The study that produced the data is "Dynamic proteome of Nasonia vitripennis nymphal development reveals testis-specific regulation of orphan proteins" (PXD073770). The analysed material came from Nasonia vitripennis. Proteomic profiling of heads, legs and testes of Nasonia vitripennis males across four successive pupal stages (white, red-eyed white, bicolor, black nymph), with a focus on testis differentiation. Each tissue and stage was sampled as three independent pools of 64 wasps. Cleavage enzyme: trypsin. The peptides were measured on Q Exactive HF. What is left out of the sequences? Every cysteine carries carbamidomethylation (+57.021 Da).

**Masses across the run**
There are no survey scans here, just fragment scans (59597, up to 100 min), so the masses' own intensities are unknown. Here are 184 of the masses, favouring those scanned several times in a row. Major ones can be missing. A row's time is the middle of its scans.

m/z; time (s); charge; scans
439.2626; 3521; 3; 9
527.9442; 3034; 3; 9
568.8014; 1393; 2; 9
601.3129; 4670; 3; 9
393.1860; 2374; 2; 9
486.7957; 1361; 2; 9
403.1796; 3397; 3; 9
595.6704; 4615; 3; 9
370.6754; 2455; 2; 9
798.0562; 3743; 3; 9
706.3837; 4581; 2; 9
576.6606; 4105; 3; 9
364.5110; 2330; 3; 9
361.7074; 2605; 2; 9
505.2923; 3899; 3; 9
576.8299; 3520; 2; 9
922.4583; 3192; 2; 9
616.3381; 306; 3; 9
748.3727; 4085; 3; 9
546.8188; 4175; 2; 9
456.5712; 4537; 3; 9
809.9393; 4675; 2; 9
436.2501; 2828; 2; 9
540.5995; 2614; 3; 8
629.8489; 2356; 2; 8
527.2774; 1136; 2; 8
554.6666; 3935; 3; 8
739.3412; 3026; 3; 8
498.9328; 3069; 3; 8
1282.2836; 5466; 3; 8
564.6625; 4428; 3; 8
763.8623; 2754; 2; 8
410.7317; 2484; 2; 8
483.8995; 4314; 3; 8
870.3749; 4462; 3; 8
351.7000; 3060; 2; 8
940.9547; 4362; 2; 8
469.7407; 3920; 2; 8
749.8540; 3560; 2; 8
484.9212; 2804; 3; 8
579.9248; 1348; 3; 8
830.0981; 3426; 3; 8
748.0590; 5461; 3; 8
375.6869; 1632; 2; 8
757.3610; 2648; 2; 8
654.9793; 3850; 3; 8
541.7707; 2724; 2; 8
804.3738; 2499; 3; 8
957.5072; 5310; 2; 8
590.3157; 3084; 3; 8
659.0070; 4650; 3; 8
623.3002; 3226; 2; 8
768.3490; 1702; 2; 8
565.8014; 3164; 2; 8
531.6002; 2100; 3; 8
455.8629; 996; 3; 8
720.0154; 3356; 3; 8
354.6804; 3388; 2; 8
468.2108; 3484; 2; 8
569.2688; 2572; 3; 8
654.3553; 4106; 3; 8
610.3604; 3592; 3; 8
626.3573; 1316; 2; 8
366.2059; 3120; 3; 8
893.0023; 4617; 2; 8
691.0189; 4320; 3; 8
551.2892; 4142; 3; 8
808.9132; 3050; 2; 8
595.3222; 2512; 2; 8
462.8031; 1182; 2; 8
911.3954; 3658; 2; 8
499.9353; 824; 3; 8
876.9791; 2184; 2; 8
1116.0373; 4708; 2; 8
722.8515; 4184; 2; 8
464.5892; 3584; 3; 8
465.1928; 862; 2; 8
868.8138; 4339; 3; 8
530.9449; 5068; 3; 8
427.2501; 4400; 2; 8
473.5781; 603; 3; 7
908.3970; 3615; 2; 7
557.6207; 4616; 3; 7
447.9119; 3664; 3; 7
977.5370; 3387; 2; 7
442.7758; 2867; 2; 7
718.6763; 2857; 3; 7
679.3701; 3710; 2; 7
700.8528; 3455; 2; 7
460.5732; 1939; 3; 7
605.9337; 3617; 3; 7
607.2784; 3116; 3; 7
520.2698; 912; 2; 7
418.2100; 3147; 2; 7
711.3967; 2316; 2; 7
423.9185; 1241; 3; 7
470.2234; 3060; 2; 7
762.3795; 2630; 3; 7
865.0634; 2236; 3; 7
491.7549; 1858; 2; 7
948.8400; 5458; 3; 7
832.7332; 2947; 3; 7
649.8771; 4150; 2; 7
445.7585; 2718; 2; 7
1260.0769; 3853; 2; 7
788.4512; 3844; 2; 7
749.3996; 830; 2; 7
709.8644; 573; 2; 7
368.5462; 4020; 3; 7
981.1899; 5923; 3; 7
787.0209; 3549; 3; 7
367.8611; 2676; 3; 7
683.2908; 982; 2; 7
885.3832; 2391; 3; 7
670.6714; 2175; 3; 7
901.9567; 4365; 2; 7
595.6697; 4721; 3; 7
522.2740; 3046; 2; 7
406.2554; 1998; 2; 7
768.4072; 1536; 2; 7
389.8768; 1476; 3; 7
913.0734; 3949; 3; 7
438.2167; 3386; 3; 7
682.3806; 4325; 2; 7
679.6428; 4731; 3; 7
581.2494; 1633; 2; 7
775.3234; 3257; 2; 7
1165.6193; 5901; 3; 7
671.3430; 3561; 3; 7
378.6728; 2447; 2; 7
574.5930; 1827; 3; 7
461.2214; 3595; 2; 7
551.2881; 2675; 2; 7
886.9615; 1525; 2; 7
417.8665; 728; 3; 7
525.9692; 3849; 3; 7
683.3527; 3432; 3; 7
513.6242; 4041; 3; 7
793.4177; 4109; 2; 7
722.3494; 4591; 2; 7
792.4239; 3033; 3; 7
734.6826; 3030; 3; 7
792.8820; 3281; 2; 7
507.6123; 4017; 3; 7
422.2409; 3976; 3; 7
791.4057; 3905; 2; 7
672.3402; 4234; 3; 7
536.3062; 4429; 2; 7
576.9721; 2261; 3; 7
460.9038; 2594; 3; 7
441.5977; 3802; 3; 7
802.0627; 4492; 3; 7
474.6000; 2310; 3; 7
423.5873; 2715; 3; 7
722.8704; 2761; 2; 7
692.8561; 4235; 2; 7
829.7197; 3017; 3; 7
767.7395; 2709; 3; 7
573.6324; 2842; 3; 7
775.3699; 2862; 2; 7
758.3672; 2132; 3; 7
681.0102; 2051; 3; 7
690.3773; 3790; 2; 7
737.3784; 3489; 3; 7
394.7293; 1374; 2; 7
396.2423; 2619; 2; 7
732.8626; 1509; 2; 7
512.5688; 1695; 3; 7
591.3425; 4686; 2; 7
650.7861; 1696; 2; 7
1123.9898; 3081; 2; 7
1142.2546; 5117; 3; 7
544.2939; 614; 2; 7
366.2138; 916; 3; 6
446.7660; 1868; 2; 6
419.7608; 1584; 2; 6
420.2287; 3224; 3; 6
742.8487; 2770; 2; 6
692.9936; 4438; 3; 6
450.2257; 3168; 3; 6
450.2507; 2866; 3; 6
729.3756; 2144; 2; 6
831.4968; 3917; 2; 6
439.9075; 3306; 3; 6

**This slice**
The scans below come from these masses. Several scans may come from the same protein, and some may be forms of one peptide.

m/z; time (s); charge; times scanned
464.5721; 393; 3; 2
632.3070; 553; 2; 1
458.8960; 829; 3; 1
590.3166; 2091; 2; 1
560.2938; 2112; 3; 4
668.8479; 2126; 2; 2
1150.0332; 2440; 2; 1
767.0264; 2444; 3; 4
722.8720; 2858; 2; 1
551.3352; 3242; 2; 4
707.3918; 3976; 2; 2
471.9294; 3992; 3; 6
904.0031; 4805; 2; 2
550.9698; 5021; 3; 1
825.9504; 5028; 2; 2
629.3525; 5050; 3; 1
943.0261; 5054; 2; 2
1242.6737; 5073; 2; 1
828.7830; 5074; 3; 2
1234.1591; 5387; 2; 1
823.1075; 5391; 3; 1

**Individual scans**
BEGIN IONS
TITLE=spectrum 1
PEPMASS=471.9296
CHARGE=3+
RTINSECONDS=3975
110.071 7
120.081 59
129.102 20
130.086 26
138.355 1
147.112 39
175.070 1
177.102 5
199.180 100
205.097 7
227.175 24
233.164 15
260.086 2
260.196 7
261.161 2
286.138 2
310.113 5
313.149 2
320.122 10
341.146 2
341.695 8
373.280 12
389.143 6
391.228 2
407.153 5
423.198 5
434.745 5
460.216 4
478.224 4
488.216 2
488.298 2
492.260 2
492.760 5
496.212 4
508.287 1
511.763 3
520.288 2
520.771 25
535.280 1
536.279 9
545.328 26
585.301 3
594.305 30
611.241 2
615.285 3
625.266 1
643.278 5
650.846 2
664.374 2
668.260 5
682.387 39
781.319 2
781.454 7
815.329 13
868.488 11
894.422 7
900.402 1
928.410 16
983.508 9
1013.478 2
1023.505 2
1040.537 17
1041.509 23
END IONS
Call: LLFGDSVHGDLLK
Assignment confidence: almost certain
From: Enolase-phosphatase E1 (A0A7M7Q3N3)
Ion assignments: 110.071 -> imm. H, 120.081 -> imm. F, 129.102 -> y(1)-H2O, 130.086 -> y(1)-NH3, 147.112 -> y(1), 177.102 -> internal FG-CO, 199.180 -> a(2), 205.097 -> internal FG, 227.175 -> b(2), 233.164 -> internal LF-CO, 260.086 -> internal GDS, 260.196 -> y(2), 261.161 -> internal LF, 286.138 -> internal GDL, 310.113 -> internal HGD, 320.122 -> internal FGD, 341.695 -> y(6)++, 373.280 -> y(3), 391.228 -> y(7)++, 407.153 -> internal FGDS, 423.198 -> internal HGDL, 434.745 -> y(8)++, 492.260 -> y(9)++, 511.763 -> y(10)-H2O++, 520.771 -> y(10)++, 545.328 -> y(5), 585.301 -> y(11)-H2O++, 594.305 -> y(11)++, 650.846 -> y(12)++, 664.374 -> y(6)-H2O, 682.387 -> y(6), 781.454 -> y(7), 868.488 -> y(8), 983.508 -> y(9), 1040.537 -> y(10)

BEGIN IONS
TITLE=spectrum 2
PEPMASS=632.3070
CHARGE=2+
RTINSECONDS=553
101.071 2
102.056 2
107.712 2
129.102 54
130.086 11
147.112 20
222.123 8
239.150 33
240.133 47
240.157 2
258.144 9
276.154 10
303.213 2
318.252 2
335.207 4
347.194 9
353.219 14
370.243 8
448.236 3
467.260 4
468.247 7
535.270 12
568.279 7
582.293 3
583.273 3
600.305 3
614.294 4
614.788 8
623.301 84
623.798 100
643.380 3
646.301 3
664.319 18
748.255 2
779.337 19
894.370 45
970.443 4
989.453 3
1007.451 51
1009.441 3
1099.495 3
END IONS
Call: QKIDDESTAEK
Assignment confidence: almost certain
From: Enolase-phosphatase E1 (A0A7M7Q3N3)
Ion assignments: 101.071 -> a(1), 102.056 -> imm. E, 129.102 -> y(1)-H2O, 130.086 -> y(1)-NH3, 147.112 -> y(1), 239.150 -> b(2)-H2O, 240.133 -> b(2)-NH3, 258.144 -> y(2)-H2O, 276.154 -> y(2), 347.194 -> y(3), 353.219 -> b(3)-NH3, 370.243 -> b(3), 448.236 -> y(4), 467.260 -> b(4)-H2O, 468.247 -> b(4)-NH3, 535.270 -> y(5), 568.279 -> y(10)++, 582.293 -> b(5)-H2O, 583.273 -> b(5)-NH3, 600.305 -> b(5), 623.301 -> precursor-H2O++, 623.798 -> precursor-NH3++, 646.301 -> y(6)-H2O, 664.319 -> y(6), 779.337 -> y(7), 894.370 -> y(8), 970.443 -> b(9)-H2O, 989.453 -> y(9)-H2O, 1007.451 -> y(9), 1099.495 -> b(10)-H2O

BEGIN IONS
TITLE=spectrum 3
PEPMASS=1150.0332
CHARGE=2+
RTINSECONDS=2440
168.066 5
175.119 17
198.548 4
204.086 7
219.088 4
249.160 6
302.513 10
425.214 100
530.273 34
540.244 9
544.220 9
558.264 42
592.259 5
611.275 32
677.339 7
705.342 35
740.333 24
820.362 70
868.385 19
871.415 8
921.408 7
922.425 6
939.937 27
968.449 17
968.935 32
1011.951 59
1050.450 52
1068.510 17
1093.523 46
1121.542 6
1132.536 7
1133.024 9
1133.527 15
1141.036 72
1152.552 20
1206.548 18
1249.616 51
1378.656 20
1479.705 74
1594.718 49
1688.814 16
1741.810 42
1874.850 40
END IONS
Call: YLSGHFDTEVGPKQEADSYR
Assignment confidence: almost certain
From: Enolase-phosphatase E1 (A0A7M7Q3N3)
Ion assignments: 175.119 -> y(1), 249.160 -> a(2), 425.214 -> y(3), 530.273 -> a(5), 540.244 -> y(4), 558.264 -> b(5), 611.275 -> y(5), 677.339 -> a(6), 705.342 -> b(6), 740.333 -> y(6), 820.362 -> b(7), 868.385 -> y(7), 871.415 -> y(15)++, 921.408 -> b(8), 939.937 -> y(16)++, 968.449 -> y(17)++, 1011.951 -> y(18)++, 1050.450 -> b(9), 1068.510 -> y(19)++, 1093.523 -> y(9), 1132.536 -> y(10)-H2O, 1133.527 -> y(10)-NH3, 1141.036 -> precursor-H2O++, 1206.548 -> b(11), 1249.616 -> y(11), 1378.656 -> y(12), 1479.705 -> y(13), 1594.718 -> y(14), 1688.814 -> b(15), 1741.810 -> y(15), 1874.850 -> b(17)

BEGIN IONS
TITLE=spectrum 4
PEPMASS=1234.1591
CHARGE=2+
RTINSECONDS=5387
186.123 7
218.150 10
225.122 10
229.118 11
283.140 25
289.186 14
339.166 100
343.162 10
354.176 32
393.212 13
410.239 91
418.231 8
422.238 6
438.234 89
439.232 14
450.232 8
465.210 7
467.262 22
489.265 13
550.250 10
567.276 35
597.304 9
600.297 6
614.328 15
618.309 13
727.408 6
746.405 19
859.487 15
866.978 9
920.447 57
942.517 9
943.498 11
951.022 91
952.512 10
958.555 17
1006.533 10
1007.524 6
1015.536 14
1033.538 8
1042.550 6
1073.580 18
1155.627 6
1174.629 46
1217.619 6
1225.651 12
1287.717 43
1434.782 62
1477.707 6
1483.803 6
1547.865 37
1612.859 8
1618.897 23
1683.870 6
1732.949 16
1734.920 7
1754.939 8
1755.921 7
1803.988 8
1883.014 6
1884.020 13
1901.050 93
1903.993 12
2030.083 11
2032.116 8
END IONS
Call: (pyro)-QINVEPANALFLTDVIKEAEAAK
Assignment confidence: almost certain
From: Enolase-phosphatase E1 (A0A7M7Q3N3)
Ion assignments: 218.150 -> y(2), 225.122 -> b(2), 229.118 -> internal VE, 283.140 -> internal PAN, 289.186 -> y(3), 339.166 -> b(3), 343.162 -> internal NVE, 354.176 -> internal PANA, 410.239 -> a(4), 418.231 -> y(4), 438.234 -> b(4), 467.262 -> internal PANAL, 489.265 -> y(5), 550.250 -> b(5)-NH3, 567.276 -> b(5), 600.297 -> y(6)-H2O, 614.328 -> internal PANALF, 618.309 -> y(6), 746.405 -> y(7), 859.487 -> y(8), 866.978 -> y(16)++, 920.447 -> b(9), 942.517 -> y(18)-NH3++, 951.022 -> y(18)++, 958.555 -> y(9), 1006.533 -> y(19)-H2O++, 1015.536 -> y(19)++, 1033.538 -> b(10), 1073.580 -> y(10), 1174.629 -> y(11), 1225.651 -> precursor-NH3++, 1287.717 -> y(12), 1434.782 -> y(13), 1547.865 -> y(14), 1618.897 -> y(15), 1732.949 -> y(16), 1803.988 -> y(17), 1883.014 -> y(18)-H2O, 1884.020 -> y(18)-NH3, 1901.050 -> y(18), 2030.083 -> y(19)

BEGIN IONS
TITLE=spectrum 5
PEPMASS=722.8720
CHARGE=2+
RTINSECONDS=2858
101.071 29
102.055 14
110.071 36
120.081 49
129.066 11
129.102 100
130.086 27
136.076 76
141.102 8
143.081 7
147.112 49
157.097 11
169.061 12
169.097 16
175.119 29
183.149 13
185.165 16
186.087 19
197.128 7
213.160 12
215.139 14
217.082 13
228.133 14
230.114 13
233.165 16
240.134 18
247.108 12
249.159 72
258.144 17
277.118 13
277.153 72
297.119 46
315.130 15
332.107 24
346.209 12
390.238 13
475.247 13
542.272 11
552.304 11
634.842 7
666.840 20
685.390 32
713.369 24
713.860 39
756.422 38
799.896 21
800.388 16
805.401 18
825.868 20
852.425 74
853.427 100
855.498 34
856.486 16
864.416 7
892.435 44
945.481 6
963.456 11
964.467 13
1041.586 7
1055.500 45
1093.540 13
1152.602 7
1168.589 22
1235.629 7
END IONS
Call: LYIYSSGSVEAQK
Assignment confidence: almost certain
From: Enolase-phosphatase E1 (A0A7M7Q3N3)
Ion assignments: 101.071 -> imm. Q, 102.055 -> imm. E, 129.102 -> y(1)-H2O, 130.086 -> y(1)-NH3, 136.076 -> imm. Y, 147.112 -> y(1), 249.159 -> a(2), 258.144 -> y(2)-NH3, 277.153 -> b(2), 346.209 -> y(3), 390.238 -> b(3), 475.247 -> y(4), 713.860 -> precursor-H2O++, 805.401 -> y(8), 892.435 -> y(9), 1055.500 -> y(10), 1168.589 -> y(11)
Another precursor seems to contribute: SEDASVVAPIEQAK, charge 2, m/z 722.37; its peaks: 217.082 -> b(2), 332.107 -> b(3), 685.390 -> y(6), 756.422 -> y(7), 1041.586 -> y(10)

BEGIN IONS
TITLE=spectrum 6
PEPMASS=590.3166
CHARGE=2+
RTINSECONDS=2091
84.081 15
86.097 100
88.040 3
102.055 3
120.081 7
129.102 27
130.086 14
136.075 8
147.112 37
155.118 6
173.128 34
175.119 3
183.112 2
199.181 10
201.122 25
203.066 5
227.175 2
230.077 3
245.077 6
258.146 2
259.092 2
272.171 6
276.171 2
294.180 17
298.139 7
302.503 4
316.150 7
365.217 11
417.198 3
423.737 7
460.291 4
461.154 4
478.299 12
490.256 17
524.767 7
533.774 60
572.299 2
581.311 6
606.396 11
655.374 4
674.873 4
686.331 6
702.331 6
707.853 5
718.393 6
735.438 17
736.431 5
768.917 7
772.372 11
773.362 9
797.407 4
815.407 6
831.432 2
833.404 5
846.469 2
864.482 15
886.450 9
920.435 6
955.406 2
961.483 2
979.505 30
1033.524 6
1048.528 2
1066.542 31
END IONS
Call: LSDEEKLAFK
Assignment confidence: almost certain
From: Enolase-phosphatase E1 (A0A7M7Q3N3)
Ion assignments: 84.081 -> imm. K-NH3, 86.097 -> imm. L/I, 88.040 -> imm. D, 102.055 -> imm. E, 120.081 -> imm. F, 129.102 -> y(1)-H2O, 130.086 -> y(1)-NH3, 147.112 -> y(1), 173.128 -> a(2), 183.112 -> b(2)-H2O, 201.122 -> b(2), 203.066 -> internal SD, 245.077 -> internal DE, 258.146 -> internal EK, 259.092 -> internal EE, 276.171 -> y(2)-H2O, 294.180 -> y(2), 298.139 -> b(3)-H2O, 316.150 -> b(3), 365.217 -> y(3), 423.737 -> y(7)-H2O++, 460.291 -> y(4)-H2O, 478.299 -> y(4), 490.256 -> y(8)++, 524.767 -> y(9)-H2O++, 533.774 -> y(9)++, 581.311 -> precursor-H2O++, 606.396 -> y(5), 702.331 -> b(6), 735.438 -> y(6), 797.407 -> b(7)-H2O, 815.407 -> b(7), 846.469 -> y(7)-H2O, 864.482 -> y(7), 886.450 -> b(8), 979.505 -> y(8), 1033.524 -> b(9), 1048.528 -> y(9)-H2O, 1066.542 -> y(9)

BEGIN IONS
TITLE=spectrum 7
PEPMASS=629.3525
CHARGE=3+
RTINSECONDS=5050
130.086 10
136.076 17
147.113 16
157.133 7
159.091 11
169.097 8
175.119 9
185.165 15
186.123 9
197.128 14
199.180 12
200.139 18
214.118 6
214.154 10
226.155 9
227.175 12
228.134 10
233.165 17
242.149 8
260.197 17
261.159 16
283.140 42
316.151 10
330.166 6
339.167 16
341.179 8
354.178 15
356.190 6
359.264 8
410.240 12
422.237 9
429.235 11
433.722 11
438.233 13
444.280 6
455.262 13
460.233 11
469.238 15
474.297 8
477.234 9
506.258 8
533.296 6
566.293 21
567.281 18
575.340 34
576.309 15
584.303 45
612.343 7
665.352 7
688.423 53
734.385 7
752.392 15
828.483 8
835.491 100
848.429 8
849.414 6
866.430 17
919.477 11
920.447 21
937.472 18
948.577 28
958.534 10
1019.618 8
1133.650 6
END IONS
Call: QINVEPANALFLTDVIK at M+1
Assignment confidence: almost certain
From: Enolase-phosphatase E1 (A0A7M7Q3N3)
Ion assignments: 130.086 -> y(1)-NH3, 147.113 -> y(1), 169.097 -> internal PA, 186.123 -> internal NV-CO, 200.139 -> internal IN-CO, 214.118 -> internal NV, 214.154 -> a(2), 228.134 -> internal IN, 233.165 -> internal LF-CO, 242.149 -> b(2), 260.197 -> y(2), 261.159 -> internal LF, 283.140 -> internal PAN, 316.151 -> internal TDV, 330.166 -> internal LTD, 339.167 -> b(3)-NH3, 354.178 -> internal PANA, 356.190 -> b(3), 359.264 -> y(3), 429.235 -> internal LTDV, 438.233 -> b(4)-NH3, 455.262 -> b(4), 474.297 -> y(4), 477.234 -> internal FLTD, 566.293 -> b(5)-H2O, 567.281 -> b(5)-NH3, 575.340 -> y(5), 584.303 -> b(5), 688.423 -> y(6), 734.385 -> b(7)-H2O, 752.392 -> b(7), 835.491 -> y(7), 848.429 -> b(8)-H2O, 849.414 -> b(8)-NH3, 866.430 -> b(8), 920.447 -> b(9)-NH3, 937.472 -> b(9), 948.577 -> y(8), 1019.618 -> y(9), 1133.650 -> y(10)

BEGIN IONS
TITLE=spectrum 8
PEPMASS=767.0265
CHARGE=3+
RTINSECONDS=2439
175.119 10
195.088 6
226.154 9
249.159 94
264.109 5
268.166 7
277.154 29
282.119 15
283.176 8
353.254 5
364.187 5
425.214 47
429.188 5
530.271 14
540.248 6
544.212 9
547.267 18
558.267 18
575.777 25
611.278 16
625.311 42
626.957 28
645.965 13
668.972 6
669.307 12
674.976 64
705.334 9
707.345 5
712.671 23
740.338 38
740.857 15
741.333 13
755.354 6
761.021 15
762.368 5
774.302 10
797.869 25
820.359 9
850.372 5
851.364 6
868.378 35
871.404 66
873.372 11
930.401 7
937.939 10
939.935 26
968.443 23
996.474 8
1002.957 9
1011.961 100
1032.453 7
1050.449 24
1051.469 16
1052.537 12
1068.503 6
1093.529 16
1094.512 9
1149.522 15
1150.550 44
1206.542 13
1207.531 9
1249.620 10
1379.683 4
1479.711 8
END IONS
The same neutral mass as scan 3, at another charge and at about the same time. The peaks in common include scan 3's y(9), y(11), y(13), y(15)++, y(16)++, y(17)++, y(18)++ and y(19)++.
Call: YLSGHFDTEVGPKQEADSYR
Assignment confidence: almost certain
From: Enolase-phosphatase E1 (A0A7M7Q3N3)
Ion assignments: 175.119 -> y(1), 195.088 -> internal GH, 226.154 -> internal PK, 249.159 -> a(2), 264.109 -> internal SGH-H2O, 277.154 -> b(2), 282.119 -> internal SGH, 283.176 -> internal GPK, 364.187 -> b(3), 425.214 -> y(3), 429.188 -> internal SGHF, 530.271 -> a(5), 547.267 -> y(9)++, 558.267 -> b(5), 575.777 -> y(10)++, 611.278 -> y(5), 625.311 -> y(11)++, 645.965 -> y(17)+++, 674.976 -> y(18)+++, 705.334 -> b(6), 707.345 -> b(13)-H2O++, 712.671 -> y(19)+++, 761.021 -> precursor-H2O+++, 797.869 -> y(14)++, 820.359 -> b(7), 850.372 -> y(7)-H2O, 868.378 -> y(7), 871.404 -> y(15)++, 937.939 -> b(17)++, 939.935 -> y(16)++, 968.443 -> y(17)++, 996.474 -> y(8), 1002.957 -> y(18)-H2O++, 1011.961 -> y(18)++, 1050.449 -> b(9), 1068.503 -> y(19)++, 1093.529 -> y(9), 1149.522 -> b(10), 1150.550 -> y(10), 1206.542 -> b(11), 1249.620 -> y(11), 1479.711 -> y(13)

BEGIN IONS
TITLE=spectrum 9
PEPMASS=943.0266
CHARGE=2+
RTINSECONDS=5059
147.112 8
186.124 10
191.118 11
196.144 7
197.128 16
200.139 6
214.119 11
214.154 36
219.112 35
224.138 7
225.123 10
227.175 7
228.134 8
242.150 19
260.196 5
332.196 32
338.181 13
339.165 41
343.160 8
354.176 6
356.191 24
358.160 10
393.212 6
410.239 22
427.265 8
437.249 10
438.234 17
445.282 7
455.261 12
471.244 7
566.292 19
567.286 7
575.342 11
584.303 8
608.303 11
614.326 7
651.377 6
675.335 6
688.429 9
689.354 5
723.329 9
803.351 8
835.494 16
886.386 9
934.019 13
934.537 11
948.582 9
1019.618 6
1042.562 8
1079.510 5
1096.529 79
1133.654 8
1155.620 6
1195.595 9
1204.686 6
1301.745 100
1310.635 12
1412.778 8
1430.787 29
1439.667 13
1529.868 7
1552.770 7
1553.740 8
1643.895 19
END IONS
Call: QINVEPANALFLTDVIK
Assignment confidence: almost certain
From: Enolase-phosphatase E1 (A0A7M7Q3N3)
Ion assignments: 147.112 -> y(1), 186.124 -> internal NV-CO, 200.139 -> internal IN-CO, 214.119 -> internal NV, 214.154 -> a(2), 224.138 -> b(2)-H2O, 225.123 -> b(2)-NH3, 228.134 -> internal IN, 242.150 -> b(2), 260.196 -> y(2), 332.196 -> internal ALF, 338.181 -> b(3)-H2O, 339.165 -> b(3)-NH3, 343.160 -> internal NVE, 354.176 -> internal PANA, 356.191 -> b(3), 427.265 -> a(4), 437.249 -> b(4)-H2O, 438.234 -> b(4)-NH3, 445.282 -> internal ALFL, 455.261 -> b(4), 566.292 -> b(5)-H2O, 575.342 -> y(5), 584.303 -> b(5), 614.326 -> internal PANALF, 651.377 -> y(12)++, 688.429 -> y(6), 835.494 -> y(7), 934.019 -> precursor-H2O++, 948.582 -> y(8), 1019.618 -> y(9), 1133.654 -> y(10), 1204.686 -> y(11), 1301.745 -> y(12), 1412.778 -> y(13)-H2O, 1430.787 -> y(13), 1529.868 -> y(14), 1643.895 -> y(15)

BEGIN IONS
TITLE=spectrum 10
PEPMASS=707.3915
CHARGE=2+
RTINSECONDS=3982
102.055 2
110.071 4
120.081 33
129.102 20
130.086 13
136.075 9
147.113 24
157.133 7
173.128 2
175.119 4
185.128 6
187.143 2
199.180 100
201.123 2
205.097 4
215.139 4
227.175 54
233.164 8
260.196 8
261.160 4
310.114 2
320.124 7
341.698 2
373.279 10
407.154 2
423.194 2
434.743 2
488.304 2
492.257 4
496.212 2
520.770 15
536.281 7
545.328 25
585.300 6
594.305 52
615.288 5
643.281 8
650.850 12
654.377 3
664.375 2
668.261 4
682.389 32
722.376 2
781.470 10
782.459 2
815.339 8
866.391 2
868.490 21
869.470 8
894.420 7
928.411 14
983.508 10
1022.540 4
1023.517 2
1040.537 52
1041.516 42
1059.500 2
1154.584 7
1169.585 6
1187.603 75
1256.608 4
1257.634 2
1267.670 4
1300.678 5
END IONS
Same neutral mass as scan 1, at another charge and at about the same time. Recurring here: scan 1's y(8), y(8)++, y(9), y(9)++, y(10), y(10)++, y(11)++ and y(12)++.
Call: LLFGDSVHGDLLK
Assignment confidence: almost certain
From: Enolase-phosphatase E1 (A0A7M7Q3N3)
Ion assignments: 110.071 -> imm. H, 120.081 -> imm. F, 129.102 -> y(1)-H2O, 130.086 -> y(1)-NH3, 147.113 -> y(1), 199.180 -> a(2), 205.097 -> internal FG, 227.175 -> b(2), 233.164 -> internal LF-CO, 260.196 -> y(2), 261.160 -> internal LF, 310.114 -> internal HGD, 320.124 -> internal FGD, 341.698 -> y(6)++, 373.279 -> y(3), 407.154 -> internal FGDS, 434.743 -> y(8)++, 488.304 -> y(4), 492.257 -> y(9)++, 520.770 -> y(10)++, 545.328 -> y(5), 585.300 -> y(11)-H2O++, 594.305 -> y(11)++, 650.850 -> y(12)++, 664.375 -> y(6)-H2O, 682.389 -> y(6), 868.490 -> y(8), 983.508 -> y(9), 1022.540 -> y(10)-H2O, 1023.517 -> y(10)-NH3, 1040.537 -> y(10), 1041.516 -> b(10), 1154.584 -> b(11), 1169.585 -> y(11)-H2O, 1187.603 -> y(11), 1267.670 -> b(12), 1300.678 -> y(12)

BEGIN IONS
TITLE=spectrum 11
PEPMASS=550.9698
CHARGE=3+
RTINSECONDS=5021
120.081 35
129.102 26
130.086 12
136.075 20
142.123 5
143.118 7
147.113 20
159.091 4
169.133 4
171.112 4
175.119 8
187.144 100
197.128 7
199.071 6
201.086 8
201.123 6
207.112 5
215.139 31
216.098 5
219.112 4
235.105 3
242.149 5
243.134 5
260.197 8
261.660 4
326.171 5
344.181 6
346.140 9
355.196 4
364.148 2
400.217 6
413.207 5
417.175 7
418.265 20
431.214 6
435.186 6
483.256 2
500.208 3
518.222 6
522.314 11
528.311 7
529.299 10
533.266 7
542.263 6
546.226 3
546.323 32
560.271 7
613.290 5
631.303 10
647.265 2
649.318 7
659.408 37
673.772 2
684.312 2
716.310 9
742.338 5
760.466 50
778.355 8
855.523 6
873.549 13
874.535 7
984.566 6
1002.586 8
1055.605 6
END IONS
Call: TIESFAELTLQSAIK
Assignment confidence: almost certain
From: Enolase-phosphatase E1 (A0A7M7Q3N3)
Ion assignments: 120.081 -> imm. F, 129.102 -> y(1)-H2O, 130.086 -> y(1)-NH3, 147.113 -> y(1), 187.144 -> a(2), 197.128 -> b(2)-H2O, 201.086 -> internal AE, 201.123 -> y(4)-NH3++, 207.112 -> internal SF-CO, 215.139 -> b(2), 216.098 -> internal QS, 219.112 -> internal FA, 235.105 -> internal SF, 242.149 -> internal LQ, 243.134 -> internal IE, 260.197 -> y(2), 326.171 -> b(3)-H2O, 344.181 -> b(3), 346.140 -> internal ESF-H2O, 364.148 -> internal ESF, 400.217 -> internal LQSA, 413.207 -> b(4)-H2O, 418.265 -> y(4), 431.214 -> b(4), 435.186 -> internal ESFA, 528.311 -> y(5)-H2O, 529.299 -> y(5)-NH3, 546.323 -> y(5), 560.271 -> b(5)-H2O, 631.303 -> b(6)-H2O, 649.318 -> b(6), 659.408 -> y(6), 778.355 -> b(7), 855.523 -> y(8)-H2O, 984.566 -> y(9)-H2O, 1002.586 -> y(9), 1055.605 -> y(10)-H2O

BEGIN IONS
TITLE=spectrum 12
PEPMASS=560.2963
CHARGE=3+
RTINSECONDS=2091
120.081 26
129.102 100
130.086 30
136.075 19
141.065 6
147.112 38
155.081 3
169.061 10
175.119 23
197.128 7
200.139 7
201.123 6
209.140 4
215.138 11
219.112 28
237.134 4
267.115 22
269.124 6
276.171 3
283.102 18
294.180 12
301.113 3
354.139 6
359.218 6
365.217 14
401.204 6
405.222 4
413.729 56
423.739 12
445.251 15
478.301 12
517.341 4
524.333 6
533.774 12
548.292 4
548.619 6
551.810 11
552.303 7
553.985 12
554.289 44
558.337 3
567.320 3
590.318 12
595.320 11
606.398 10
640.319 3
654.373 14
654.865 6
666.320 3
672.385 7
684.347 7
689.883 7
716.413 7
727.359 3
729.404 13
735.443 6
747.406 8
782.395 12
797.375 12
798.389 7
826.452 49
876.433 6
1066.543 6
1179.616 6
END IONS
Relative to scan 6, this peptide measures about 499.25 Da heavier. The peaks in common include that scan's y(1), y(2), y(3), y(4), y(5), y(6), y(9) and y(9)++.
Call: EGNAKLSDEEKLAFK
Assignment confidence: highly likely
From: Enolase-phosphatase E1 (A0A7M7Q3N3)
Ion assignments: 120.081 -> imm. F, 129.102 -> y(1)-H2O, 130.086 -> y(1)-NH3, 147.112 -> y(1), 169.061 -> b(2)-H2O, 276.171 -> y(2)-H2O, 283.102 -> b(3)-H2O, 294.180 -> y(2), 301.113 -> b(3), 354.139 -> b(4)-H2O, 359.218 -> y(6)-H2O++, 365.217 -> y(3), 423.739 -> y(7)-H2O++, 478.301 -> y(4), 533.774 -> y(9)++, 554.289 -> precursor-H2O+++, 590.318 -> y(10)++, 595.320 -> b(6)-H2O, 606.398 -> y(5), 654.373 -> y(11)++, 684.347 -> b(13)-H2O++, 689.883 -> y(12)++, 735.443 -> y(6), 797.375 -> b(8)-H2O, 1066.543 -> y(9), 1179.616 -> y(10)

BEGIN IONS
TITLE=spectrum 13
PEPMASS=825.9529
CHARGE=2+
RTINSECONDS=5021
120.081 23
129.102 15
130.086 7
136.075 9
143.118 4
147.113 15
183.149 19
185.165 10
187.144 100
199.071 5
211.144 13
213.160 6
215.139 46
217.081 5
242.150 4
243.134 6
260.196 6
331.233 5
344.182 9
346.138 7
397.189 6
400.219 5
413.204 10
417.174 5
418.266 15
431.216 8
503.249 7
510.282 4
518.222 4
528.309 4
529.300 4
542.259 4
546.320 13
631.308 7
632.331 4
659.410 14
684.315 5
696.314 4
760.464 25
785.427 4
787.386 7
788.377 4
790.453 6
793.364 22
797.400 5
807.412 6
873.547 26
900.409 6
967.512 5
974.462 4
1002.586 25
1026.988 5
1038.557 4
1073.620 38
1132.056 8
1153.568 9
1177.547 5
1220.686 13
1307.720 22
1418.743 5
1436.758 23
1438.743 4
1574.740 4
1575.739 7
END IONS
Same neutral mass as scan 11, in a different charge state and at about the same time. Recurring here: that scan's b(3), b(4), y(1), y(2), y(4), y(5), y(6) and y(9).
Call: TIESFAELTLQSAIK
Assignment confidence: almost certain
From: Enolase-phosphatase E1 (A0A7M7Q3N3)
Ion assignments: 120.081 -> imm. F, 129.102 -> y(1)-H2O, 130.086 -> y(1)-NH3, 147.113 -> y(1), 187.144 -> a(2), 199.071 -> internal ES-H2O, 215.139 -> b(2), 217.081 -> internal ES, 242.150 -> internal LQ, 243.134 -> internal IE, 260.196 -> y(2), 331.233 -> y(3), 344.182 -> b(3), 413.204 -> b(4)-H2O, 418.266 -> y(4), 431.216 -> b(4), 528.309 -> y(5)-H2O, 529.300 -> y(5)-NH3, 546.320 -> y(5), 631.308 -> b(6)-H2O, 659.410 -> y(6), 760.464 -> y(7), 873.547 -> y(8), 1002.586 -> y(9), 1073.620 -> y(10), 1220.686 -> y(11), 1307.720 -> y(12), 1418.743 -> y(13)-H2O, 1436.758 -> y(13)
Another precursor seems to contribute: ISQAVDAGIIFSTDSK, charge 2, m/z 826.43; its peaks: 400.219 -> b(4), 684.315 -> y(6), 797.400 -> y(7), 967.512 -> y(9), 1153.568 -> y(11)

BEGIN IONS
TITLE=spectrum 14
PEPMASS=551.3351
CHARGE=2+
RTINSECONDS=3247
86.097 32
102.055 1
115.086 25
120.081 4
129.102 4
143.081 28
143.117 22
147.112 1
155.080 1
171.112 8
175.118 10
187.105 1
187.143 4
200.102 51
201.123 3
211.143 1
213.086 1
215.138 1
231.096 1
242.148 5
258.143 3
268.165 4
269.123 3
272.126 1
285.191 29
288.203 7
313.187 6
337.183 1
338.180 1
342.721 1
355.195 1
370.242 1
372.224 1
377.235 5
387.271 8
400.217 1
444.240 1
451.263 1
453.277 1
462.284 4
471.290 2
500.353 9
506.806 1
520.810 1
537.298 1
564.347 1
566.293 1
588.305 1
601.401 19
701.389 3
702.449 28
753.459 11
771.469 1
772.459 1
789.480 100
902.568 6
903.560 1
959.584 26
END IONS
Call: AAGLSTTIVIR
Assignment confidence: almost certain
From: Enolase-phosphatase E1 (A0A7M7Q3N3)
Ion assignments: 86.097 -> imm. L/I, 115.086 -> a(2), 143.081 -> b(2), 143.117 -> internal GL-CO, 171.112 -> internal GL, 175.118 -> y(1), 187.143 -> internal TI-CO, 200.102 -> b(3), 201.123 -> internal LS, 215.138 -> internal TI, 242.148 -> internal AGL, 258.143 -> internal GLS, 285.191 -> a(4), 288.203 -> y(2), 313.187 -> b(4), 342.721 -> y(6)-H2O++, 370.242 -> y(3)-NH3, 372.224 -> a(5), 387.271 -> y(3), 400.217 -> b(5), 471.290 -> y(9)-H2O++, 500.353 -> y(4), 506.806 -> y(10)-H2O++, 601.401 -> y(5), 702.449 -> y(6), 771.469 -> y(7)-H2O, 772.459 -> y(7)-NH3, 789.480 -> y(7), 902.568 -> y(8), 959.584 -> y(9)

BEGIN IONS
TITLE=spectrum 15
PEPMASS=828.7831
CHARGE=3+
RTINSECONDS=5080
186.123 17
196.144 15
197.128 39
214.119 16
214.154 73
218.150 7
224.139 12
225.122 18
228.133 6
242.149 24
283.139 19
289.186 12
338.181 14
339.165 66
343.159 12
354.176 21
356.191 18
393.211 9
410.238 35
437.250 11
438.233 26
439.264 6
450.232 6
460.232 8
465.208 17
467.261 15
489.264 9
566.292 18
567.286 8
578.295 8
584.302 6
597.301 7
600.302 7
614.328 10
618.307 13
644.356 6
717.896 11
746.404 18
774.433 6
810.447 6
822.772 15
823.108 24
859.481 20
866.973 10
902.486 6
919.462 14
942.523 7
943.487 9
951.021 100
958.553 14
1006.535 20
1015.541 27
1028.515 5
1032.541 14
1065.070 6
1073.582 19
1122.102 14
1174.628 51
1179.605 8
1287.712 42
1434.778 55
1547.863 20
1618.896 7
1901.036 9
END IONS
Relative to scan 4, the neutral mass is about 17.02 Da heavier. Shared peaks include that scan's y(12), y(13), y(14), y(15), y(16)++, y(18), y(18)++ and y(19)++. Shifted by that mass: that scan's b(2) to 242.149, b(3) to 356.191, b(5) to 584.302.
Call: QINVEPANALFLTDVIKEAEAAK
Assignment confidence: almost certain
From: Enolase-phosphatase E1 (A0A7M7Q3N3)
Ion assignments: 186.123 -> internal NV-CO, 214.119 -> internal NV, 214.154 -> a(2), 218.150 -> y(2), 224.139 -> b(2)-H2O, 225.122 -> b(2)-NH3, 228.133 -> internal IN, 242.149 -> b(2), 283.139 -> internal PAN, 289.186 -> y(3), 338.181 -> b(3)-H2O, 339.165 -> b(3)-NH3, 343.159 -> internal NVE, 354.176 -> internal PANA, 356.191 -> b(3), 437.250 -> b(4)-H2O, 438.233 -> b(4)-NH3, 467.261 -> internal PANAL, 489.264 -> y(5), 566.292 -> b(5)-H2O, 584.302 -> b(5), 600.302 -> y(6)-H2O, 614.328 -> internal PANALF, 618.307 -> y(6), 644.356 -> y(12)++, 717.896 -> y(13)++, 746.404 -> y(7), 774.433 -> y(14)++, 822.772 -> precursor-H2O+++, 823.108 -> precursor-NH3+++, 859.481 -> y(8), 866.973 -> y(16)++, 902.486 -> y(17)++, 919.462 -> b(9)-H2O, 951.021 -> y(18)++, 958.553 -> y(9), 1006.535 -> y(19)-H2O++, 1015.541 -> y(19)++, 1032.541 -> b(10)-H2O, 1065.070 -> y(20)++, 1073.582 -> y(10), 1122.102 -> y(21)++, 1174.628 -> y(11), 1179.605 -> b(11)-H2O, 1287.712 -> y(12), 1434.778 -> y(13), 1547.863 -> y(14), 1618.896 -> y(15), 1901.036 -> y(18)

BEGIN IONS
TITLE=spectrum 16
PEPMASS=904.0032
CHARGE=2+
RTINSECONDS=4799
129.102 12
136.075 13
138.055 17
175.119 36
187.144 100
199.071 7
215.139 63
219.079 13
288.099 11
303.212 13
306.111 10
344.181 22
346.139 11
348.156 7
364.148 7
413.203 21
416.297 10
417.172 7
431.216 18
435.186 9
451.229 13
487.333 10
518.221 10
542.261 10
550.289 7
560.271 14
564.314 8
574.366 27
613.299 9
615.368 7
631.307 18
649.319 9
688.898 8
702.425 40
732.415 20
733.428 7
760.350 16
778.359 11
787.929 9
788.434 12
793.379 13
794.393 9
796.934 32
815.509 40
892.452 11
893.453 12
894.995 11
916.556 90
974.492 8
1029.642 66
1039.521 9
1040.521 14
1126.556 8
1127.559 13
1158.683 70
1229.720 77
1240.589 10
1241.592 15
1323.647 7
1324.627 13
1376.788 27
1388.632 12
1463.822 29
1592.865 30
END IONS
Against scan 13, the neutral mass is about 156.10 Da heavier. Shared peaks include scan 13's b(2), b(3) and b(4). Moved by the same mass: scan 13's y(1) to 303.212 (y(2) here), y(2) to 416.297 (y(3) here), y(3) to 487.333 (y(4) here), y(4) to 574.366 (y(5) here), y(5) to 702.425 (y(6) here).
Call: TIESFAELTLQSAIKR
Assignment confidence: almost certain
From: Enolase-phosphatase E1 (A0A7M7Q3N3)
Ion assignments: 175.119 -> y(1), 187.144 -> a(2), 215.139 -> b(2), 303.212 -> y(2), 344.181 -> b(3), 346.139 -> internal ESF-H2O, 348.156 -> internal FAE, 364.148 -> internal ESF, 413.203 -> b(4)-H2O, 416.297 -> y(3), 431.216 -> b(4), 435.186 -> internal ESFA, 487.333 -> y(4), 560.271 -> b(5)-H2O, 574.366 -> y(5), 615.368 -> y(11)++, 631.307 -> b(6)-H2O, 649.319 -> b(6), 688.898 -> y(12)++, 702.425 -> y(6), 732.415 -> y(13)++, 760.350 -> b(7)-H2O, 778.359 -> b(7), 787.929 -> y(14)-H2O++, 788.434 -> y(14)-H2O++ isotope, 796.934 -> y(14)++, 815.509 -> y(7), 894.995 -> precursor-H2O++, 916.556 -> y(8), 1029.642 -> y(9), 1158.683 -> y(10), 1229.720 -> y(11), 1376.788 -> y(12), 1463.822 -> y(13), 1592.865 -> y(14)
Another precursor seems to contribute: AM(ox)SIM(ox)NSFVNDIFER, charge 2, m/z 903.41; its peaks: 219.079 -> b(2), 306.111 -> b(3), 451.229 -> y(3), 564.314 -> y(4), 793.379 -> y(6), 892.452 -> y(7), 1039.521 -> y(8), 1126.556 -> y(9), 1240.589 -> y(10)

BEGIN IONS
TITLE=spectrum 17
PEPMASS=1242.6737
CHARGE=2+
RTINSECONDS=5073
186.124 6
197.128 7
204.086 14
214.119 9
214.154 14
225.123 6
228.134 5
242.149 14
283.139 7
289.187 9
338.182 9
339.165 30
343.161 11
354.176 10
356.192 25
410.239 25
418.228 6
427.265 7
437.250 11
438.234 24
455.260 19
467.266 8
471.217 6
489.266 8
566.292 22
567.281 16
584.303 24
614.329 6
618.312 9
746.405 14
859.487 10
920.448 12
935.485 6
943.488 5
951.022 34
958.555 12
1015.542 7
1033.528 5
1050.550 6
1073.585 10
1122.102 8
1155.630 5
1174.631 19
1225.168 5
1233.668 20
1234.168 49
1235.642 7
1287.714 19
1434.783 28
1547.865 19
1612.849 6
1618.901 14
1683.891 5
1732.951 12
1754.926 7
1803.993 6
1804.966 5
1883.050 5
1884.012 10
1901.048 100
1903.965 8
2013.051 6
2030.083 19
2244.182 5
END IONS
Same neutral mass as scan 15, in a different charge state and at about the same time. The peaks in common include scan 15's y(12), y(13), y(14), y(15), y(18), y(18)++, y(19)++ and y(21)++.
Call: QINVEPANALFLTDVIKEAEAAK
Assignment confidence: almost certain
From: Enolase-phosphatase E1 (A0A7M7Q3N3)
Ion assignments: 186.124 -> internal NV-CO, 214.119 -> internal NV, 214.154 -> a(2), 225.123 -> b(2)-NH3, 228.134 -> internal IN, 242.149 -> b(2), 283.139 -> internal PAN, 289.187 -> y(3), 338.182 -> b(3)-H2O, 339.165 -> b(3)-NH3, 343.161 -> internal NVE, 354.176 -> internal PANA, 356.192 -> b(3), 418.228 -> y(4), 427.265 -> a(4), 437.250 -> b(4)-H2O, 438.234 -> b(4)-NH3, 455.260 -> b(4), 489.266 -> y(5), 566.292 -> b(5)-H2O, 567.281 -> b(5)-NH3, 584.303 -> b(5), 614.329 -> internal PANALF, 618.312 -> y(6), 746.405 -> y(7), 859.487 -> y(8), 920.448 -> b(9)-NH3, 951.022 -> y(18)++, 958.555 -> y(9), 1015.542 -> y(19)++, 1033.528 -> b(10)-NH3, 1050.550 -> b(10), 1073.585 -> y(10), 1122.102 -> y(21)++, 1174.631 -> y(11), 1233.668 -> precursor-H2O++, 1234.168 -> precursor-H2O++ isotope, 1287.714 -> y(12), 1434.783 -> y(13), 1547.865 -> y(14), 1618.901 -> y(15), 1732.951 -> y(16), 1803.993 -> y(17), 1884.012 -> y(18)-NH3, 1901.048 -> y(18), 2013.051 -> y(19)-NH3, 2030.083 -> y(19)

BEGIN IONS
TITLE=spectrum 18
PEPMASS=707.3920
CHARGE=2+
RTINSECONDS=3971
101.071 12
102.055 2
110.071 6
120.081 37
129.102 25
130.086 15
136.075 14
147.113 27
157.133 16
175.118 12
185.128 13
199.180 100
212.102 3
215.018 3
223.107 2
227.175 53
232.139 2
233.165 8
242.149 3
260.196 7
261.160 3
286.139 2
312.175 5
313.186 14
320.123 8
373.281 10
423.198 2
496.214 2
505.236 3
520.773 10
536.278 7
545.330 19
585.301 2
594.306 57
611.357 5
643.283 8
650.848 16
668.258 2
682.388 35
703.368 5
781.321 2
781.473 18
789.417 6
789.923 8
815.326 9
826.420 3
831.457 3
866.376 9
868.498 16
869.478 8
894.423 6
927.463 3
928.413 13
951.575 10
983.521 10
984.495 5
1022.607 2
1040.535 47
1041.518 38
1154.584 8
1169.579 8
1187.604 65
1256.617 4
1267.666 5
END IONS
The same precursor as scan 10 and at about the same time. The peaks in common include scan 10's y(5), y(6), y(9), y(10), y(10)++, y(11), y(11)++ and y(12)++.
Call: LLFGDSVHGDLLK
Assignment confidence: almost certain
From: Enolase-phosphatase E1 (A0A7M7Q3N3)
Ion assignments: 110.071 -> imm. H, 120.081 -> imm. F, 129.102 -> y(1)-H2O, 130.086 -> y(1)-NH3, 147.113 -> y(1), 199.180 -> a(2), 227.175 -> b(2), 233.165 -> internal LF-CO, 260.196 -> y(2), 261.160 -> internal LF, 286.139 -> internal GDL, 320.123 -> internal FGD, 373.281 -> y(3), 423.198 -> internal HGDL, 520.773 -> y(10)++, 545.330 -> y(5), 585.301 -> y(11)-H2O++, 594.306 -> y(11)++, 650.848 -> y(12)++, 682.388 -> y(6), 983.521 -> y(9), 1040.535 -> y(10), 1154.584 -> b(11), 1187.604 -> y(11), 1267.666 -> b(12)

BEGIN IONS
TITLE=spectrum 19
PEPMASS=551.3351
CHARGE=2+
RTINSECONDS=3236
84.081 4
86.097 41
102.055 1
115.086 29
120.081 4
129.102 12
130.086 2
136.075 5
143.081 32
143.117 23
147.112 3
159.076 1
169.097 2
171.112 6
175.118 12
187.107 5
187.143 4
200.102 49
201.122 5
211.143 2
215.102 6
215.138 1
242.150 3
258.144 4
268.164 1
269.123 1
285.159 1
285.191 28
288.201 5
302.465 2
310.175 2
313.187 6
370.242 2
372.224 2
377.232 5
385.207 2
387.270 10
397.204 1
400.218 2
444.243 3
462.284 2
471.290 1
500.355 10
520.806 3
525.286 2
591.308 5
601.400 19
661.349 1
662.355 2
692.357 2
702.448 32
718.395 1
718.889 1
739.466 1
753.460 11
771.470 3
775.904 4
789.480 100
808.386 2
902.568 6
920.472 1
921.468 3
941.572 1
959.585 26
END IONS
The same precursor as scan 14 and at about the same time. Shared peaks include scan 14's y(2), y(3), y(4), y(5), y(6), y(7), y(8) and y(9).
Call: AAGLSTTIVIR
Assignment confidence: almost certain
From: Enolase-phosphatase E1 (A0A7M7Q3N3)
Ion assignments: 86.097 -> imm. L/I, 115.086 -> a(2), 143.081 -> b(2), 143.117 -> internal GL-CO, 171.112 -> internal GL, 175.118 -> y(1), 187.143 -> internal TI-CO, 200.102 -> b(3), 201.122 -> internal LS, 215.138 -> internal TI, 242.150 -> internal AGL, 258.144 -> internal GLS, 285.191 -> a(4), 288.201 -> y(2), 313.187 -> b(4), 370.242 -> y(3)-NH3, 372.224 -> a(5), 387.270 -> y(3), 400.218 -> b(5), 471.290 -> y(9)-H2O++, 500.355 -> y(4), 601.400 -> y(5), 702.448 -> y(6), 771.470 -> y(7)-H2O, 789.480 -> y(7), 902.568 -> y(8), 941.572 -> y(9)-H2O, 959.585 -> y(9)
Another precursor seems to contribute: VDISSVKLDTPPSYK, charge 3, m/z 550.30; its peaks: 147.112 -> y(1), 215.102 -> b(2), 310.175 -> y(2), 397.204 -> y(3), 591.308 -> y(5), 692.357 -> y(6), 920.472 -> y(8)

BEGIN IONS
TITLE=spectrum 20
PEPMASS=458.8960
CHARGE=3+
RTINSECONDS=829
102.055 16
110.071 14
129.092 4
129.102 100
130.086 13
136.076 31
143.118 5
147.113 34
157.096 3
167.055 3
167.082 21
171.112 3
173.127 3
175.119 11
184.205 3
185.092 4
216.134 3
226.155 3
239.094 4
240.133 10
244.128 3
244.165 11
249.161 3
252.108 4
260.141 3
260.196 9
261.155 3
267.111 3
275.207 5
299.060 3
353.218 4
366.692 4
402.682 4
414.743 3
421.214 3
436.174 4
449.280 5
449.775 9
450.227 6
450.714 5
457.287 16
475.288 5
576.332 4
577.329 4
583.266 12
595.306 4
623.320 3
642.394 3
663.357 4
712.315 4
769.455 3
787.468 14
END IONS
Call: (pyro)-QKIDDESTAEKK
Assignment confidence: almost certain
From: Enolase-phosphatase E1 (A0A7M7Q3N3)
Ion assignments: 102.055 -> imm. E, 129.102 -> y(1)-H2O, 130.086 -> y(1)-NH3, 147.113 -> y(1), 240.133 -> b(2), 275.207 -> y(2), 353.218 -> b(3), 450.227 -> b(4)-H2O, 475.288 -> y(4), 576.332 -> y(5), 583.266 -> b(5), 623.320 -> y(11)-H2O++, 663.357 -> y(6), 712.315 -> b(6)

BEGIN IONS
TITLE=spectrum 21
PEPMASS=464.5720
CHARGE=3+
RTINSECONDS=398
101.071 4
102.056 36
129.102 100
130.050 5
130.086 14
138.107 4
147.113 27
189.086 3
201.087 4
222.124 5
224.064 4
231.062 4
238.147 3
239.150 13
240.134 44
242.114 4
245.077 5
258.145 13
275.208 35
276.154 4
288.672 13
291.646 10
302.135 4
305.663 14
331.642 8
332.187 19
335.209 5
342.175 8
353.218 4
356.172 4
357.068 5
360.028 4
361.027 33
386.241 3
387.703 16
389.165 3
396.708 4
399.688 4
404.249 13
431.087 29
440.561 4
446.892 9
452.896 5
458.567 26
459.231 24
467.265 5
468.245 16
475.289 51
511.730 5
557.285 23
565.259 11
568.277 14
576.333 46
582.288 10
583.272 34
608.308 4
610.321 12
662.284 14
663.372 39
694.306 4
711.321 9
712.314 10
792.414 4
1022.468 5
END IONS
Relative to scan 20, the neutral mass is about 17.03 Da heavier. The peaks in common include scan 20's y(1), y(2), y(4), y(5) and y(6).
Call: QKIDDESTAEKK
Assignment confidence: almost certain
From: Enolase-phosphatase E1 (A0A7M7Q3N3)
Ion assignments: 101.071 -> a(1), 102.056 -> imm. E, 129.102 -> y(1)-H2O, 130.086 -> y(1)-NH3, 138.107 -> y(2)++, 147.113 -> y(1), 189.086 -> internal ST, 201.087 -> internal AE, 231.062 -> internal DD, 238.147 -> y(4)++, 239.150 -> b(2)-H2O, 240.134 -> b(2)-NH3, 245.077 -> internal DE, 258.145 -> internal EK, 275.208 -> y(2), 288.672 -> y(5)++, 291.646 -> b(5)-H2O++, 302.135 -> internal TAE, 332.187 -> y(6)++, 353.218 -> b(3)-NH3, 356.172 -> b(6)-H2O++, 386.241 -> y(3)-H2O, 387.703 -> y(7)-H2O++, 389.165 -> internal ESTA, 396.708 -> y(7)++, 399.688 -> b(7)-H2O++, 404.249 -> y(3), 458.567 -> precursor-H2O+++, 467.265 -> b(4)-H2O, 468.245 -> b(4)-NH3, 475.289 -> y(4), 511.730 -> y(9)++, 568.277 -> y(10)++, 576.333 -> y(5), 582.288 -> b(5)-H2O, 583.272 -> b(5)-NH3, 663.372 -> y(6), 711.321 -> b(6)-H2O, 712.314 -> b(6)-NH3, 792.414 -> y(7), 1022.468 -> y(9)

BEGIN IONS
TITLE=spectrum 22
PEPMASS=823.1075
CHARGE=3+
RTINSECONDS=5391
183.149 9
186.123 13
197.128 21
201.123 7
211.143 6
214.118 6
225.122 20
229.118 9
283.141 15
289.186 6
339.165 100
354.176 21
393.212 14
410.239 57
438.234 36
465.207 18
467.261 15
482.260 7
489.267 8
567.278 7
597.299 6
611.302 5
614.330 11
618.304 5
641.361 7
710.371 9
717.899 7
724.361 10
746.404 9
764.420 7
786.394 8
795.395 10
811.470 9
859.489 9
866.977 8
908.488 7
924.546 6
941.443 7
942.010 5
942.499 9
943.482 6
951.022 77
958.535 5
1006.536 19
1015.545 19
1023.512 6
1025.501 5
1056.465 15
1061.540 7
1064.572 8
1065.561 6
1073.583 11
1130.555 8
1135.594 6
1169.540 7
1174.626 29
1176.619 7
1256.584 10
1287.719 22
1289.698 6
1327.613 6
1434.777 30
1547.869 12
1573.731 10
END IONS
The same neutral mass as scan 4, at another charge and at about the same time. The peaks in common include scan 4's y(10), y(11), y(12), y(13), y(14), y(16)++, y(18)++ and y(19)++.
Call: (pyro)-QINVEPANALFLTDVIKEAEAAK
Assignment confidence: almost certain
From: Enolase-phosphatase E1 (A0A7M7Q3N3)
Ion assignments: 186.123 -> internal NV-CO, 197.128 -> a(2), 201.123 -> y(2)-NH3, 214.118 -> internal NV, 225.122 -> b(2), 229.118 -> internal VE, 283.141 -> internal PAN, 289.186 -> y(3), 339.165 -> b(3), 354.176 -> internal PANA, 410.239 -> a(4), 438.234 -> b(4), 467.261 -> internal PANAL, 489.267 -> y(5), 567.278 -> b(5), 614.330 -> internal PANALF, 618.304 -> y(6), 717.899 -> y(13)++, 746.404 -> y(7), 859.489 -> y(8), 866.977 -> y(16)++, 942.010 -> y(18)-H2O++, 942.499 -> y(18)-NH3++, 951.022 -> y(18)++, 1006.536 -> y(19)-H2O++, 1015.545 -> y(19)++, 1073.583 -> y(10), 1174.626 -> y(11), 1287.719 -> y(12), 1434.777 -> y(13), 1547.869 -> y(14)

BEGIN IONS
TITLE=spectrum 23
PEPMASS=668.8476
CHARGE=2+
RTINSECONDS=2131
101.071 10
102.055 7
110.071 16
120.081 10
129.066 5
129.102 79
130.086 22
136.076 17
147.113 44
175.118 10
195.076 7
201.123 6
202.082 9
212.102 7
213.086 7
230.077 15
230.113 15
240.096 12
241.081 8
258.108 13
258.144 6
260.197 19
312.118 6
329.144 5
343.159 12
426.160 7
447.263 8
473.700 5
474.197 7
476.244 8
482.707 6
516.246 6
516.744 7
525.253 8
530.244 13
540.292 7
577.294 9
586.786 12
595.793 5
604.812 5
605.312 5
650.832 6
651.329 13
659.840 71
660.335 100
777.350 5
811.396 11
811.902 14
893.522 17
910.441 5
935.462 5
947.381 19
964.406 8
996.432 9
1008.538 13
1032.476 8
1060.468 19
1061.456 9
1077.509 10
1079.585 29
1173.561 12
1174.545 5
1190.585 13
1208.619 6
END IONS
Call: QEADSYRNILK
Assignment confidence: almost certain
From: Enolase-phosphatase E1 (A0A7M7Q3N3)
Ion assignments: 101.071 -> a(1), 102.055 -> imm. E, 129.102 -> y(1)-H2O, 130.086 -> y(1)-NH3, 136.076 -> imm. Y, 147.113 -> y(1), 230.113 -> a(2), 240.096 -> b(2)-H2O, 241.081 -> b(2)-NH3, 258.108 -> b(2), 260.197 -> y(2), 312.118 -> b(3)-NH3, 329.144 -> b(3), 426.160 -> b(4)-H2O, 447.263 -> y(7)++, 473.700 -> b(8)-H2O++, 474.197 -> b(8)-NH3++, 482.707 -> b(8)++, 530.244 -> b(9)-H2O++, 540.292 -> y(9)++, 586.786 -> b(10)-H2O++, 595.793 -> b(10)++, 604.812 -> y(10)++, 605.312 -> y(10)++ isotope, 659.840 -> precursor-H2O++, 660.335 -> precursor-NH3++, 893.522 -> y(7), 947.381 -> b(8)-NH3, 964.406 -> b(8), 1008.538 -> y(8), 1060.468 -> b(9)-NH3, 1077.509 -> b(9), 1079.585 -> y(9), 1173.561 -> b(10)-NH3, 1190.585 -> b(10), 1208.619 -> y(10)

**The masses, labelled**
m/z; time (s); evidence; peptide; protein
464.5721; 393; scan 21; QKIDDESTAEKK; Enolase-phosphatase E1 (A0A7M7Q3N3)
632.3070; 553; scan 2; QKIDDESTAEK; Enolase-phosphatase E1 (A0A7M7Q3N3)
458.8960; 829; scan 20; (pyro)-QKIDDESTAEKK; Enolase-phosphatase E1 (A0A7M7Q3N3)
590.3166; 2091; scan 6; LSDEEKLAFK; Enolase-phosphatase E1 (A0A7M7Q3N3)
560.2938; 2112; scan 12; EGNAKLSDEEKLAFK; Enolase-phosphatase E1 (A0A7M7Q3N3)
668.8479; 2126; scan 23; QEADSYRNILK; Enolase-phosphatase E1 (A0A7M7Q3N3)
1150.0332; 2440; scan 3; YLSGHFDTEVGPKQEADSYR; Enolase-phosphatase E1 (A0A7M7Q3N3)
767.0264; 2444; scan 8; YLSGHFDTEVGPKQEADSYR; Enolase-phosphatase E1 (A0A7M7Q3N3)
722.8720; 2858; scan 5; LYIYSSGSVEAQK; Enolase-phosphatase E1 (A0A7M7Q3N3)
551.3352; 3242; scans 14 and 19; AAGLSTTIVIR; Enolase-phosphatase E1 (A0A7M7Q3N3)
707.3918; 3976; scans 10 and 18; LLFGDSVHGDLLK; Enolase-phosphatase E1 (A0A7M7Q3N3)
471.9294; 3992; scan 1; LLFGDSVHGDLLK; Enolase-phosphatase E1 (A0A7M7Q3N3)
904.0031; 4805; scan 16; TIESFAELTLQSAIKR; Enolase-phosphatase E1 (A0A7M7Q3N3)
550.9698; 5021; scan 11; TIESFAELTLQSAIK; Enolase-phosphatase E1 (A0A7M7Q3N3)
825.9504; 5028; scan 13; TIESFAELTLQSAIK; Enolase-phosphatase E1 (A0A7M7Q3N3)
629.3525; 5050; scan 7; QINVEPANALFLTDVIK at M+1; Enolase-phosphatase E1 (A0A7M7Q3N3)
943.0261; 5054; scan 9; QINVEPANALFLTDVIK; Enolase-phosphatase E1 (A0A7M7Q3N3)
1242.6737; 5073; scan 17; QINVEPANALFLTDVIKEAEAAK; Enolase-phosphatase E1 (A0A7M7Q3N3)
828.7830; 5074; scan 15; QINVEPANALFLTDVIKEAEAAK; Enolase-phosphatase E1 (A0A7M7Q3N3)
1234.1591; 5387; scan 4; (pyro)-QINVEPANALFLTDVIKEAEAAK; Enolase-phosphatase E1 (A0A7M7Q3N3)
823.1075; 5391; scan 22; (pyro)-QINVEPANALFLTDVIKEAEAAK; Enolase-phosphatase E1 (A0A7M7Q3N3)

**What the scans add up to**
- Scans 1, 2, 3, 4, 5, 6, 7, 8, 9, 10, 11, 12, 13, 14, 15, 16, 17, 18, 19, 20, 21, 22 and 23: 13 peptides of Enolase-phosphatase E1 (A0A7M7Q3N3). These scans cover residues 149-275 of its 639 residues.